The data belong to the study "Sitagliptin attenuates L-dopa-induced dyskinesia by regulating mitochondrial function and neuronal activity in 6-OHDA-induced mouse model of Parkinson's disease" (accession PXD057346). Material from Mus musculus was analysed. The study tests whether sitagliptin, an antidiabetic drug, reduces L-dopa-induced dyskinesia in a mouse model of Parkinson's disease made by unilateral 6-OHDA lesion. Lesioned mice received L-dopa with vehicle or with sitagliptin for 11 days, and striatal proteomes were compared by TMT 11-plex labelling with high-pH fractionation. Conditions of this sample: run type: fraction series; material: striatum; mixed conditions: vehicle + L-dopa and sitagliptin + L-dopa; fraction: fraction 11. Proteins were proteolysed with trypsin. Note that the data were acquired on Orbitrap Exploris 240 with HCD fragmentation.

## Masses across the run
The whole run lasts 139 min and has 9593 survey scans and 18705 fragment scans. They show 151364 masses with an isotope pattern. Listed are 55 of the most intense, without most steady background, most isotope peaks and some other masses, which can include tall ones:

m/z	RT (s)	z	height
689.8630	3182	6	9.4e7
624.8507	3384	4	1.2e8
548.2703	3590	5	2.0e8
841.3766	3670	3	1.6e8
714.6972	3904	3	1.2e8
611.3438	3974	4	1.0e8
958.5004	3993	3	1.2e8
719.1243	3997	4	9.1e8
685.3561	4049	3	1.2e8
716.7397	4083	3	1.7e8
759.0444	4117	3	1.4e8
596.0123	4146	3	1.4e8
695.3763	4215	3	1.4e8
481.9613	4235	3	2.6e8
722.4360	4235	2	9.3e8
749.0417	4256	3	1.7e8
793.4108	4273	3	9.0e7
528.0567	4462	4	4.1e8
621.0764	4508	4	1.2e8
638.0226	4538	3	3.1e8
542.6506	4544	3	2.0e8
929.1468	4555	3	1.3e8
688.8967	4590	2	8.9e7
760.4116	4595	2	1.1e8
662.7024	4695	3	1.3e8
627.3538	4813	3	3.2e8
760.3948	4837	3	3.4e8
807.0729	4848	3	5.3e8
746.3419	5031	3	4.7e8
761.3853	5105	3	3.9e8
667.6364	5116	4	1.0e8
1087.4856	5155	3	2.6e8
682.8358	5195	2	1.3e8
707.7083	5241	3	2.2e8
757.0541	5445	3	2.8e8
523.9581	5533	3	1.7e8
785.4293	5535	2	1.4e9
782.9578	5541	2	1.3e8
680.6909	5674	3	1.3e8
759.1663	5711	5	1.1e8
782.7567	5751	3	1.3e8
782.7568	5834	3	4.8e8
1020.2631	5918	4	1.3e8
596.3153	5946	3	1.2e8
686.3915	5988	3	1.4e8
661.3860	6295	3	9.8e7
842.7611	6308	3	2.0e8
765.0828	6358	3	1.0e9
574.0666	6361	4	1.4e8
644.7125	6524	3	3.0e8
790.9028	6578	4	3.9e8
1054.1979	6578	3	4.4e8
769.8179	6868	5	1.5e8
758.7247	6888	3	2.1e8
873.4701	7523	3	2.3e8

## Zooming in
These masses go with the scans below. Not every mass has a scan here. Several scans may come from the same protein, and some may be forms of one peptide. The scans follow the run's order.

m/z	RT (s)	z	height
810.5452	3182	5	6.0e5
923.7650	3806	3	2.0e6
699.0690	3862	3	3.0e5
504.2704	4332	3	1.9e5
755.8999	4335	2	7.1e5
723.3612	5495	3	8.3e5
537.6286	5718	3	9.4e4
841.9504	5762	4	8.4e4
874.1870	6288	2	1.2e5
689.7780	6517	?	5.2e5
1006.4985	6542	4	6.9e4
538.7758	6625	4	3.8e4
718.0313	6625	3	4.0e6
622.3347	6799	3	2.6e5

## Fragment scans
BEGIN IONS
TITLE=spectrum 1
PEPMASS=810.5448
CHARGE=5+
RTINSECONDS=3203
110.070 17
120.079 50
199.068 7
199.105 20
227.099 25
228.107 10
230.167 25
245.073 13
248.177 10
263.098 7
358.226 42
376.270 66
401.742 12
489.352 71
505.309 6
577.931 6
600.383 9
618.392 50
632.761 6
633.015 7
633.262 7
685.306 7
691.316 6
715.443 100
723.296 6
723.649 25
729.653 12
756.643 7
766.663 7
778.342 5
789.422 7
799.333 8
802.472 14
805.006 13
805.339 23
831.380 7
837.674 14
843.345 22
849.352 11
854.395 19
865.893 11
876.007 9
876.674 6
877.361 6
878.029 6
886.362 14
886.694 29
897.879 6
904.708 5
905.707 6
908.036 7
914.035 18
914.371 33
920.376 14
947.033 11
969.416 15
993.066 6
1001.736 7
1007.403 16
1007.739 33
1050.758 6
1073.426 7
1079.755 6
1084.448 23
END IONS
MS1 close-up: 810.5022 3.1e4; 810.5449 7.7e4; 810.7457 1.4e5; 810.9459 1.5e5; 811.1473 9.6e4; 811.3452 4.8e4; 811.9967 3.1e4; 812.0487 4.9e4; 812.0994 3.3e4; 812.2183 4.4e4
Identified fragments: -
First choice: no peptide assigned

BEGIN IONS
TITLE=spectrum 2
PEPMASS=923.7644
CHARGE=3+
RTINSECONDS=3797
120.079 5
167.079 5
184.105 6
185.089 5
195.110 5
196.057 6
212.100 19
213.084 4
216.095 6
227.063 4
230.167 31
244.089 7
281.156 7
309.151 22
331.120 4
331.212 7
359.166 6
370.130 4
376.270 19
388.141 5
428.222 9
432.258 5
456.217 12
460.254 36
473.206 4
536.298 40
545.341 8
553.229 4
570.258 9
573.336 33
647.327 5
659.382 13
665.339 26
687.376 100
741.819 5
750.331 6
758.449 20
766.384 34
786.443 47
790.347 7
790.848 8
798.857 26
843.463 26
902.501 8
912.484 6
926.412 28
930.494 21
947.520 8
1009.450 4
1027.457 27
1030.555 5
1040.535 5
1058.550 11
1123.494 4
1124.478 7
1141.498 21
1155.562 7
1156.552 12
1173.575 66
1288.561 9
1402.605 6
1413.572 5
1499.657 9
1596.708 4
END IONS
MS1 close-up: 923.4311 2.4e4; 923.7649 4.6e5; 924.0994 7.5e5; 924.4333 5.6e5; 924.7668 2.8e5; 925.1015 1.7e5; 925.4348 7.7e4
Identified fragments: [(376.270, "y1"), (536.298, "y2"), (665.339, "y3"), (766.384, "y4"), (926.412, "y5"), (1027.457, "y6"), (1141.498, "y7"), (1288.561, "y8"), (1402.605, "y9"), (1499.657, "y10"), (750.331, "y10(2+)"), (1596.708, "y11"), (798.857, "y11(2+)"), (331.212, "b1"), (460.254, "b2"), (573.336, "b3"), (687.376, "b4"), (786.443, "b5"), (843.463, "b6"), (930.494, "b7"), (1058.550, "b8"), (1173.575, "b9"), (647.327, "y3-18"), (1009.450, "y6-18"), (1123.494, "y7-18"), (1124.478, "y7-17"), (741.819, "y10-17(2+)"), (790.347, "y11-17(2+)"), (912.484, "b7-18"), (1040.535, "b8-18"), (1155.562, "b9-18"), (1156.552, "b9-17"), (432.258, "a2"), (545.341, "a3"), (659.382, "a4"), (758.449, "a5"), (902.501, "a7"), (1030.555, "a8"), (184.105, "int. PN-28"), (185.089, "int. DP-28"), (195.110, "int. PP"), (212.100, "int. PN"), (213.084, "int. DP"), (216.095, "int. SQ"), (244.089, "int. QD"), (309.151, "int. PPN"), (331.120, "int. SQD"), (359.166, "int. PNF"), (388.141, "int. GSQD"), (456.217, "int. PPNF"), (473.206, "int. PNFN"), (570.258, "int. PPNFN"), (120.079, "F immonium"), (230.167, "cleaved tag"), (790.848, "y11-17(2+) 13C")]
First choice: (tmt)-TELNVGSQDPPNFNTC(cam)TEC(cam)K(tmt)
Reliability: 99%
Source protein: Protein piccolo (Pclo, Q9QYX7)

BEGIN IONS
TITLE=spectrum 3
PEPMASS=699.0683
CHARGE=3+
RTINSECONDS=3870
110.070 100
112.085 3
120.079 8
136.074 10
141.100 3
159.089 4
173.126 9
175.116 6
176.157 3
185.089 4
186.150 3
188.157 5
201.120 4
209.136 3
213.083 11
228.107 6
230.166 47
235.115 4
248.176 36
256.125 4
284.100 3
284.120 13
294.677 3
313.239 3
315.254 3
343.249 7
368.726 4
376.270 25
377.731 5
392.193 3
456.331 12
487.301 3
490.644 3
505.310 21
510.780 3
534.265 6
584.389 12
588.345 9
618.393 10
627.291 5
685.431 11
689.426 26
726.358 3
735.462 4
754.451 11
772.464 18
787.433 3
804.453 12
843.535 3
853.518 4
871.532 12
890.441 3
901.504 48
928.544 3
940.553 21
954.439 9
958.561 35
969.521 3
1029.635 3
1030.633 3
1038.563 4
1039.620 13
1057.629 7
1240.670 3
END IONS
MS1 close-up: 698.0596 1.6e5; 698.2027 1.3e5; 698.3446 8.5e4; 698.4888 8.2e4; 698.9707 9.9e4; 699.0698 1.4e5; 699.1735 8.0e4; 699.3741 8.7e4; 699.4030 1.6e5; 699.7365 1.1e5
Identified fragments: [(376.270, "y1"), (505.310, "y2"), (618.393, "y3"), (689.426, "y4"), (804.453, "y5"), (901.504, "y6"), (1038.563, "y7"), (343.249, "b1"), (456.331, "b2"), (584.389, "b3"), (685.431, "b4"), (772.464, "b5"), (871.532, "b6"), (958.561, "b7"), (1057.629, "b8"), (487.301, "y2-18"), (787.433, "y5-17"), (510.780, "y7-18(2+)"), (754.451, "b5-18"), (853.518, "b6-18"), (940.553, "b7-18"), (1039.620, "b8-18"), (315.254, "a1"), (843.535, "a6"), (1029.635, "a8"), (185.089, "int. PD-28"), (213.083, "int. PD"), (235.115, "int. HP"), (284.120, "int. PDA"), (110.070, "H immonium"), (230.166, "cleaved tag"), (1030.633, "a8 13C")]
First choice: (tmt)-LLQTSVSVHPDAIEK(tmt)
Reliability: 99%
Source protein: ELMO domain-containing protein 1 (Elmod1, Q3V1U8)

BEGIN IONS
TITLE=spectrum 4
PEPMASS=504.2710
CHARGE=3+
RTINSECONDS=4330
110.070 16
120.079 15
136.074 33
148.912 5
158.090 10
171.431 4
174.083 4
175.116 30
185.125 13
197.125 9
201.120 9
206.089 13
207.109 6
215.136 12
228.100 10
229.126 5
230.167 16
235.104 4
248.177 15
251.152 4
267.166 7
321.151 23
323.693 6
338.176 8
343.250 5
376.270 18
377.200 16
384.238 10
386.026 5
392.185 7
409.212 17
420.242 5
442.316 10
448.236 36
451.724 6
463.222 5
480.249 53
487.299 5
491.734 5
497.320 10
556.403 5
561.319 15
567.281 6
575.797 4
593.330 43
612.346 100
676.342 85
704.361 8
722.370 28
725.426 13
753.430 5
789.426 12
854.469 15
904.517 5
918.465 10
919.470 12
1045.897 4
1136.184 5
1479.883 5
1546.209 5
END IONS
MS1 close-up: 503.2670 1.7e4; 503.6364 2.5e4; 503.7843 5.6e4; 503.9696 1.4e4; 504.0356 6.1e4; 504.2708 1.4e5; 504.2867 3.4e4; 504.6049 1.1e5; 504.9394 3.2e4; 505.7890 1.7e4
Identified fragments: [(175.116, "y1"), (338.176, "y2"), (409.212, "y3"), (480.249, "y4"), (593.330, "y5"), (722.370, "y6"), (377.200, "b1"), (448.236, "b2"), (561.319, "b3"), (676.342, "b4"), (789.426, "b5"), (918.465, "b6"), (158.090, "y1-17"), (321.151, "y2-17"), (392.185, "y3-17"), (463.222, "y4-17"), (704.361, "y6-18"), (384.238, "b2-64"), (497.320, "b3-64"), (612.346, "b4-64"), (725.426, "b5-64"), (854.469, "b6-64"), (420.242, "a2"), (185.125, "int. AL"), (207.109, "int. AY-28"), (235.104, "int. AY"), (136.074, "Y immonium"), (230.167, "cleaved tag")]
First choice: (tmt)-M(ox)ALDIEIAAYR
Reliability: 99%
Source protein: Neurofilament light polypeptide (Nefl, P08551) (or a close relative)

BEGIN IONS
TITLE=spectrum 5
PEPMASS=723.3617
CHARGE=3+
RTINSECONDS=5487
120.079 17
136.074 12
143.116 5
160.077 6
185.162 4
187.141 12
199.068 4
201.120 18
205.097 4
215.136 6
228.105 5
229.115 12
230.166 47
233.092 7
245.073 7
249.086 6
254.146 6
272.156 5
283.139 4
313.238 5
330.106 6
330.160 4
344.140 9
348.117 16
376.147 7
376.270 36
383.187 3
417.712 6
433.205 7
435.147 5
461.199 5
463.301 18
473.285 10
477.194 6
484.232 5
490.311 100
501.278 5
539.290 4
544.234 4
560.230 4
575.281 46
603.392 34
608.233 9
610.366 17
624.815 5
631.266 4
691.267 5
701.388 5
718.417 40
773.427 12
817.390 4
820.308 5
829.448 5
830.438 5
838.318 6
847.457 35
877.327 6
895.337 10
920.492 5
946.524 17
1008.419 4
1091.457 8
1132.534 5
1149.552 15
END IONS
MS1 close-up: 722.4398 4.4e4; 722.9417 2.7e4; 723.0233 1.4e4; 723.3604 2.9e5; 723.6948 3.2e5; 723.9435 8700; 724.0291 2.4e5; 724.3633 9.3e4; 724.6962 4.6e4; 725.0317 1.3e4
Identified fragments: [(376.270, "y1"), (490.311, "y2"), (603.392, "y3"), (718.417, "y4"), (847.457, "y5"), (946.524, "y6"), (233.092, "b2"), (348.117, "b3"), (461.199, "b4"), (608.233, "b5"), (838.318, "b7"), (895.337, "b8"), (1008.419, "b9"), (473.285, "y2-17"), (701.388, "y4-17"), (829.448, "y5-18"), (830.438, "y5-17"), (330.106, "b3-18"), (544.234, "b5-64"), (691.267, "b6-18"), (820.308, "b7-18"), (877.327, "b8-18"), (1091.457, "b10-18"), (205.097, "a2"), (433.205, "a4"), (187.141, "int. IT-28"), (201.120, "int. DI-28"), (215.136, "int. IT"), (229.115, "int. DI"), (245.073, "int. ED"), (249.086, "int. M(ox)T"), (254.146, "int. GIT-18"), (272.156, "int. GIT"), (330.160, "int. TDI"), (344.140, "int. VED"), (376.147, "int. DIM(ox)"), (435.147, "int. M(ox)TEG"), (477.194, "int. TDIM(ox)"), (230.166, "cleaved tag")]
First choice: MTDIM(ox)TEGITIVEDINK(tmt)
Reliability: 99%
Source protein: Syntaxin-binding protein 1 (Stxbp1, O08599)

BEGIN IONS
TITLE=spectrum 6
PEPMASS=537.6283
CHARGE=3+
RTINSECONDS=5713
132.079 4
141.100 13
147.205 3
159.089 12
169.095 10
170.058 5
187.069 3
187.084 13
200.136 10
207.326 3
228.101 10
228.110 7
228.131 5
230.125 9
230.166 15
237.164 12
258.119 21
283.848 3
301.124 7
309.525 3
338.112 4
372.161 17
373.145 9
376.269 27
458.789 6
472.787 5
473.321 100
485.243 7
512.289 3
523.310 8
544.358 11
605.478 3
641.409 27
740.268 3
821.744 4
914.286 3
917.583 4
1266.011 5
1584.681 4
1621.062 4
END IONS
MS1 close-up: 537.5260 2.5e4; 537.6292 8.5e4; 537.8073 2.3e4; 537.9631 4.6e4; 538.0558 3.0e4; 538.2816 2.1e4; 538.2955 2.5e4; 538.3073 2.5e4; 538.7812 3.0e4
Identified fragments: [(376.269, "y1"), (473.321, "y2"), (237.164, "y2(2+)"), (544.358, "y3"), (641.409, "y4"), (258.119, "b2"), (372.161, "b3"), (485.243, "b4"), (230.125, "a2"), (141.100, "int. PA-28"), (169.095, "int. PA"), (187.069, "int. AD"), (200.136, "int. NI-28"), (228.131, "int. NI"), (301.124, "int. WN"), (373.145, "int. WAD"), (159.089, "W immonium"), (230.166, "cleaved tag")]
First choice: AWNIWADIPAPK(tmt)
Reliability: 98%
Source protein: Alpha-aminoadipic semialdehyde dehydrogenase (Aldh7a1, Q9DBF1)

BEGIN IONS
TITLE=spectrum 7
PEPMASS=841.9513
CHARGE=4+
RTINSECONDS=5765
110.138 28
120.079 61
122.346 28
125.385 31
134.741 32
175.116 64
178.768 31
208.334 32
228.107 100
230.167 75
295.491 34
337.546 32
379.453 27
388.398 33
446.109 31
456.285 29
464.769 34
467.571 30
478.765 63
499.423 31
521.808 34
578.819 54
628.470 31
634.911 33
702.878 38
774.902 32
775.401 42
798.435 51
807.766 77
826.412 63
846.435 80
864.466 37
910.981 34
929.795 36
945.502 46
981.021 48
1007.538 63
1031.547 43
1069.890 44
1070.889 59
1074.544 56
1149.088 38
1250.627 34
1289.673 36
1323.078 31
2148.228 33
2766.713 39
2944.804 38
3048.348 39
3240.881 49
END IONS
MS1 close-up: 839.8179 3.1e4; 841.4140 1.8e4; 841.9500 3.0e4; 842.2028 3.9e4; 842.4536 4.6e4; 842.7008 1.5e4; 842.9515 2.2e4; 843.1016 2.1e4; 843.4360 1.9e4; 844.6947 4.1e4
Identified fragments: [(175.116, "y1"), (775.401, "y6"), (846.435, "y7"), (945.502, "y8"), (1074.544, "y9"), (981.021, "y16(2+)"), (1031.547, "y17(2+)"), (1007.538, "y25(3+)"), (478.765, "b6(2+)"), (578.819, "b8(2+)"), (702.878, "b10(2+)"), (774.902, "b12(2+)"), (826.412, "b5-17"), (120.079, "F immonium"), (230.167, "cleaved tag")]
First choice: (tmt)-DERVNLLSFTGSTQVGK(tmt)EVALMVQER
Reliability: 90%
Source protein: Alpha-aminoadipic semialdehyde dehydrogenase (Aldh7a1, Q9DBF1)

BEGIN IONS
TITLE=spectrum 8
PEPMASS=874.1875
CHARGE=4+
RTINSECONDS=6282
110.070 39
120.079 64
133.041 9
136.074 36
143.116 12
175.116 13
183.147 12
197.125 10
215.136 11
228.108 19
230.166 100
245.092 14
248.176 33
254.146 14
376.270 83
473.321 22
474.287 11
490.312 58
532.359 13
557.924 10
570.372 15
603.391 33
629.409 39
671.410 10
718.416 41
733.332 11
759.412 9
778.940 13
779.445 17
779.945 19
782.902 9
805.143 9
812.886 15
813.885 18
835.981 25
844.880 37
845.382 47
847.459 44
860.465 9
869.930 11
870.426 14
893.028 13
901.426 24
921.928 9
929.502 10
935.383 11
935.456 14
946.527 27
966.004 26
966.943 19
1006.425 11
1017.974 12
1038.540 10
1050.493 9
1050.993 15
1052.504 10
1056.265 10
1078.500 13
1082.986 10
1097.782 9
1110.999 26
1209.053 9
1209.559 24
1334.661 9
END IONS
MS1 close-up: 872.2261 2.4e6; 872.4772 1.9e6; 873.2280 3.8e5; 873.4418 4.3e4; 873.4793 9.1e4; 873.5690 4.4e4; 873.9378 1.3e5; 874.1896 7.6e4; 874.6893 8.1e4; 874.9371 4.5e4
Identified fragments: [(376.270, "y1"), (490.312, "y2"), (603.391, "y3"), (718.416, "y4"), (847.459, "y5"), (946.527, "y6"), (474.287, "b2"), (844.880, "b10(2+)"), (901.426, "b11(2+)"), (966.943, "b12(2+)"), (929.502, "y6-17"), (1334.661, "y19-17(2+)"), (1209.053, "b17-17(2+)"), (133.041, "C(cam) immonium"), (230.166, "cleaved tag"), (845.382, "b10(2+) 13C"), (1209.559, "b17-17(2+) 13C")]
First choice: (tmt)-MLSSC(cam)C(cam)K(tmt)M(ox)TDIMTEGITIVEDINK(tmt) selected as M+1
Reliability: 65%
Next best: (tmt)-M(ox)LSSC(cam)C(cam)K(tmt)MTDIMTEGITIVEDINK(tmt) selected as M+1 (20%)
Localization is not certain.
Source protein: Syntaxin-binding protein 1 (Stxbp1, O08599)

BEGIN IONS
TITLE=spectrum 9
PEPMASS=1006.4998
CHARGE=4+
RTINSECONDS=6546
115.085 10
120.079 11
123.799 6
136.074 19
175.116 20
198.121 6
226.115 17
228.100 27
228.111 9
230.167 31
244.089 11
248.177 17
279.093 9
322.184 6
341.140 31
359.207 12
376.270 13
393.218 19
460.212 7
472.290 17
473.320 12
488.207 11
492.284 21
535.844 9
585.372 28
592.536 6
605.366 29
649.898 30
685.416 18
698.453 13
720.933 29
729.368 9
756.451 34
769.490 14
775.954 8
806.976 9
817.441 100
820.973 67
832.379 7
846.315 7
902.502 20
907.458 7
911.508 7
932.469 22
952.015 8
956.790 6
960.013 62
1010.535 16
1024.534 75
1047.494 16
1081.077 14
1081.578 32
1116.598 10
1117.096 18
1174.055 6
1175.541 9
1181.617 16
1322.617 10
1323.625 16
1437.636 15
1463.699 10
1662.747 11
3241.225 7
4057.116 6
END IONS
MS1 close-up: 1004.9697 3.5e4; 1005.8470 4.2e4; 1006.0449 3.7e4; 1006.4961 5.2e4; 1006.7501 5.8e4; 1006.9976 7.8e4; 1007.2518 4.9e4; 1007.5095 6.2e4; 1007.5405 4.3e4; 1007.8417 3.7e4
Identified fragments: [(175.116, "y1"), (322.184, "y2"), (393.218, "y3"), (492.284, "y4"), (605.366, "y5"), (817.441, "y7"), (932.469, "y8"), (1047.494, "y9"), (1175.541, "y10"), (1322.617, "y11"), (1437.636, "y12"), (1662.747, "y14"), (359.207, "b1"), (472.290, "b2"), (585.372, "b3"), (698.453, "b4"), (769.490, "b5"), (649.898, "b8(2+)"), (685.416, "b9(2+)"), (720.933, "b10(2+)"), (756.451, "b11(2+)"), (820.973, "b12(2+)"), (902.502, "b13(2+)"), (960.013, "b14(2+)"), (1024.534, "b15(2+)"), (1081.077, "b16(2+)"), (1116.598, "b17(2+)"), (198.121, "int. PQ-28"), (226.115, "int. PQ"), (244.089, "int. QD"), (279.093, "int. YD"), (341.140, "int. PQD"), (488.207, "int. PQDF"), (120.079, "F immonium"), (136.074, "Y immonium"), (230.167, "cleaved tag"), (1081.578, "b16(2+) 13C"), (1117.096, "b17(2+) 13C"), (1323.625, "y11 13C")]
First choice: (tmt)-ELILAGK(tmt)DAAAEYDELAEPQDFQDDPDIVAFR
Reliability: 99%
Source protein: Dynactin subunit 4 (Dctn4, Q8CBY8)

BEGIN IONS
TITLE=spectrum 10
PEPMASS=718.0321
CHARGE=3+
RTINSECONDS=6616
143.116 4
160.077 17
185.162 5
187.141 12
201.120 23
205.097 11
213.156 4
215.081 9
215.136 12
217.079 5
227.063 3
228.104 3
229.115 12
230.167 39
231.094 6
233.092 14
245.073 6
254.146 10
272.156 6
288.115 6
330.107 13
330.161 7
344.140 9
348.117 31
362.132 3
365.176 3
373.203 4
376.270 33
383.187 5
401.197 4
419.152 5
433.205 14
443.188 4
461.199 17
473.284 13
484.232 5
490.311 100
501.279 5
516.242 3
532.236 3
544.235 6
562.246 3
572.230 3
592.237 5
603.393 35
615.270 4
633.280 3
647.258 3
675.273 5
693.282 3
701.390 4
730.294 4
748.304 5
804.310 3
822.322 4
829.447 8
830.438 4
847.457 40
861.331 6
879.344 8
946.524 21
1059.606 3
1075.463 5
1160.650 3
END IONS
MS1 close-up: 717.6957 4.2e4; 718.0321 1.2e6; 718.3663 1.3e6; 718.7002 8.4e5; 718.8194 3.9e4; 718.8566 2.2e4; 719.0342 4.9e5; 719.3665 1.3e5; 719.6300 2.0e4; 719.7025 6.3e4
Compared with scan 5, the neutral mass is about 15.99 Da lighter. The peaks in common include scan 5's b2, b3, b4, y1, y2, y3, y5 and y6. Moved by the same mass: scan 5's b5 to 592.237, b7 to 822.322, b8 to 879.344.
Identified fragments: [(376.270, "y1"), (490.311, "y2"), (603.393, "y3"), (847.457, "y5"), (946.524, "y6"), (1059.606, "y7"), (1160.650, "y8"), (233.092, "b2"), (348.117, "b3"), (461.199, "b4"), (592.237, "b5"), (693.282, "b6"), (822.322, "b7"), (879.344, "b8"), (473.284, "y2-17"), (701.390, "y4-17"), (829.447, "y5-18"), (830.438, "y5-17"), (215.081, "b2-18"), (330.107, "b3-18"), (443.188, "b4-18"), (675.273, "b6-18"), (804.310, "b7-18"), (861.331, "b8-18"), (1075.463, "b10-18"), (205.097, "a2"), (433.205, "a4"), (185.162, "int. IV-28"), (187.141, "int. IT-28"), (201.120, "int. DI-28"), (213.156, "int. IV"), (215.136, "int. IT"), (217.079, "int. TD"), (227.063, "int. ED-18"), (229.115, "int. DI"), (231.094, "int. TE"), (245.073, "int. ED"), (254.146, "int. GIT-18"), (272.156, "int. GIT"), (288.115, "int. TEG"), (330.161, "int. TDI"), (344.140, "int. VED"), (362.132, "int. MTE"), (401.197, "int. TEGI"), (419.152, "int. MTEG"), (230.167, "cleaved tag")]
First choice: MTDIMTEGITIVEDINK(tmt)
Reliability: 99%
Source protein: Syntaxin-binding protein 1 (Stxbp1, O08599)

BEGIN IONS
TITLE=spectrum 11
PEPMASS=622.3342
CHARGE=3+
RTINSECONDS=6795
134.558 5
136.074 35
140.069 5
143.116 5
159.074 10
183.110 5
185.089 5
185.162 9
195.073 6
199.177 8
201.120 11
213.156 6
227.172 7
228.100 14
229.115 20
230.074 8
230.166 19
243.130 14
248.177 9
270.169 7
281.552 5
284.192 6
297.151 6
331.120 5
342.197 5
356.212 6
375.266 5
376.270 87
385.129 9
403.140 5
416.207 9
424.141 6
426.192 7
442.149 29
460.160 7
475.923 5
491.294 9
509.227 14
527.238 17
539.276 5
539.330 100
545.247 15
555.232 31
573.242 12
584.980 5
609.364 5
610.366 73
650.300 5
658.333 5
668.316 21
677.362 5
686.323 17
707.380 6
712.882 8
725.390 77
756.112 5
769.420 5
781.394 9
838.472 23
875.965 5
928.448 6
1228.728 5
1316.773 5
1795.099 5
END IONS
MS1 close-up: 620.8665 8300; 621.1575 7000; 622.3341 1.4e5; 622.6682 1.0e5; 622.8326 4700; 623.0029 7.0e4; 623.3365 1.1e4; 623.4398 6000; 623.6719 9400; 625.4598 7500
Identified fragments: [(376.270, "y1"), (539.330, "y2"), (270.169, "y2(2+)"), (610.366, "y3"), (725.390, "y4"), (838.472, "y5"), (403.140, "b4"), (460.160, "b5"), (573.242, "b6"), (686.323, "b7"), (928.448, "b9"), (707.380, "y4-18"), (385.129, "b4-18"), (442.149, "b5-18"), (555.232, "b6-18"), (668.316, "b7-18"), (781.394, "b8-18"), (545.247, "a6"), (658.333, "a7"), (159.074, "int. TG"), (185.162, "int. VL-28"), (199.177, "int. II-28"), (201.120, "int. EV-28"), (213.156, "int. VL"), (227.172, "int. II"), (229.115, "int. EV"), (230.074, "int. GDG"), (243.130, "int. LE"), (284.192, "int. GII"), (331.120, "int. TGDG"), (342.197, "int. LEV"), (356.212, "int. ILE"), (136.074, "Y immonium"), (230.166, "cleaved tag")]
First choice: ETGDGIILEVLDAYK(tmt)
Reliability: 99%
Source protein: Protein piccolo (Pclo, Q9QYX7)

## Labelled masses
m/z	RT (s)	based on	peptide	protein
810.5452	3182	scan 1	not assigned	-
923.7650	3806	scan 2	(tmt)-TELNVGSQDPPNFNTC(cam)TEC(cam)K(tmt)	Pclo
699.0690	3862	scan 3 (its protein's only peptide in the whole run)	(tmt)-LLQTSVSVHPDAIEK(tmt)	Elmod1 (rests on one peptide)
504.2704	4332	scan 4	(tmt)-M(ox)ALDIEIAAYR	Nefl (or a close relative)
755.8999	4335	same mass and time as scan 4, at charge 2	(tmt)-M(ox)ALDIEIAAYR	Nefl (or a close relative)
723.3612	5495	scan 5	MTDIM(ox)TEGITIVEDINK(tmt)	Stxbp1
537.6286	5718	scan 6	AWNIWADIPAPK(tmt)	Aldh7a1
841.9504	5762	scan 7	(tmt)-DERVNLLSFTGSTQVGK(tmt)EVALMVQER	Aldh7a1
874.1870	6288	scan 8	(tmt)-MLSSC(cam)C(cam)K(tmt)M(ox)TDIMTEGITIVEDINK(tmt) selected as M+1 (site uncertain)	Stxbp1
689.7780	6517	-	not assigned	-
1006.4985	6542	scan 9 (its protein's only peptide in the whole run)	(tmt)-ELILAGK(tmt)DAAAEYDELAEPQDFQDDPDIVAFR	Dctn4 (rests on one peptide)
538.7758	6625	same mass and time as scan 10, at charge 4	MTDIMTEGITIVEDINK(tmt)	Stxbp1
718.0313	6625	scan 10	MTDIMTEGITIVEDINK(tmt)	Stxbp1
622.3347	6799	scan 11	ETGDGIILEVLDAYK(tmt)	Pclo

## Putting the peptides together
- Scans 2 and 11: 2 peptides of Protein piccolo (Pclo, Q9QYX7). These scans cover residues 1002-1021 and 2240-2254 of its 5068 residues.
- Scans 5, 8 and 10: 2 peptides of Syntaxin-binding protein 1 (Stxbp1, O08599). These scans cover residues 40-63 of its 594 residues.
- Scans 6 and 7: 2 peptides of Alpha-aminoadipic semialdehyde dehydrogenase (Aldh7a1, Q9DBF1). These scans cover residues 98-109 and 264-289 of its 539 residues.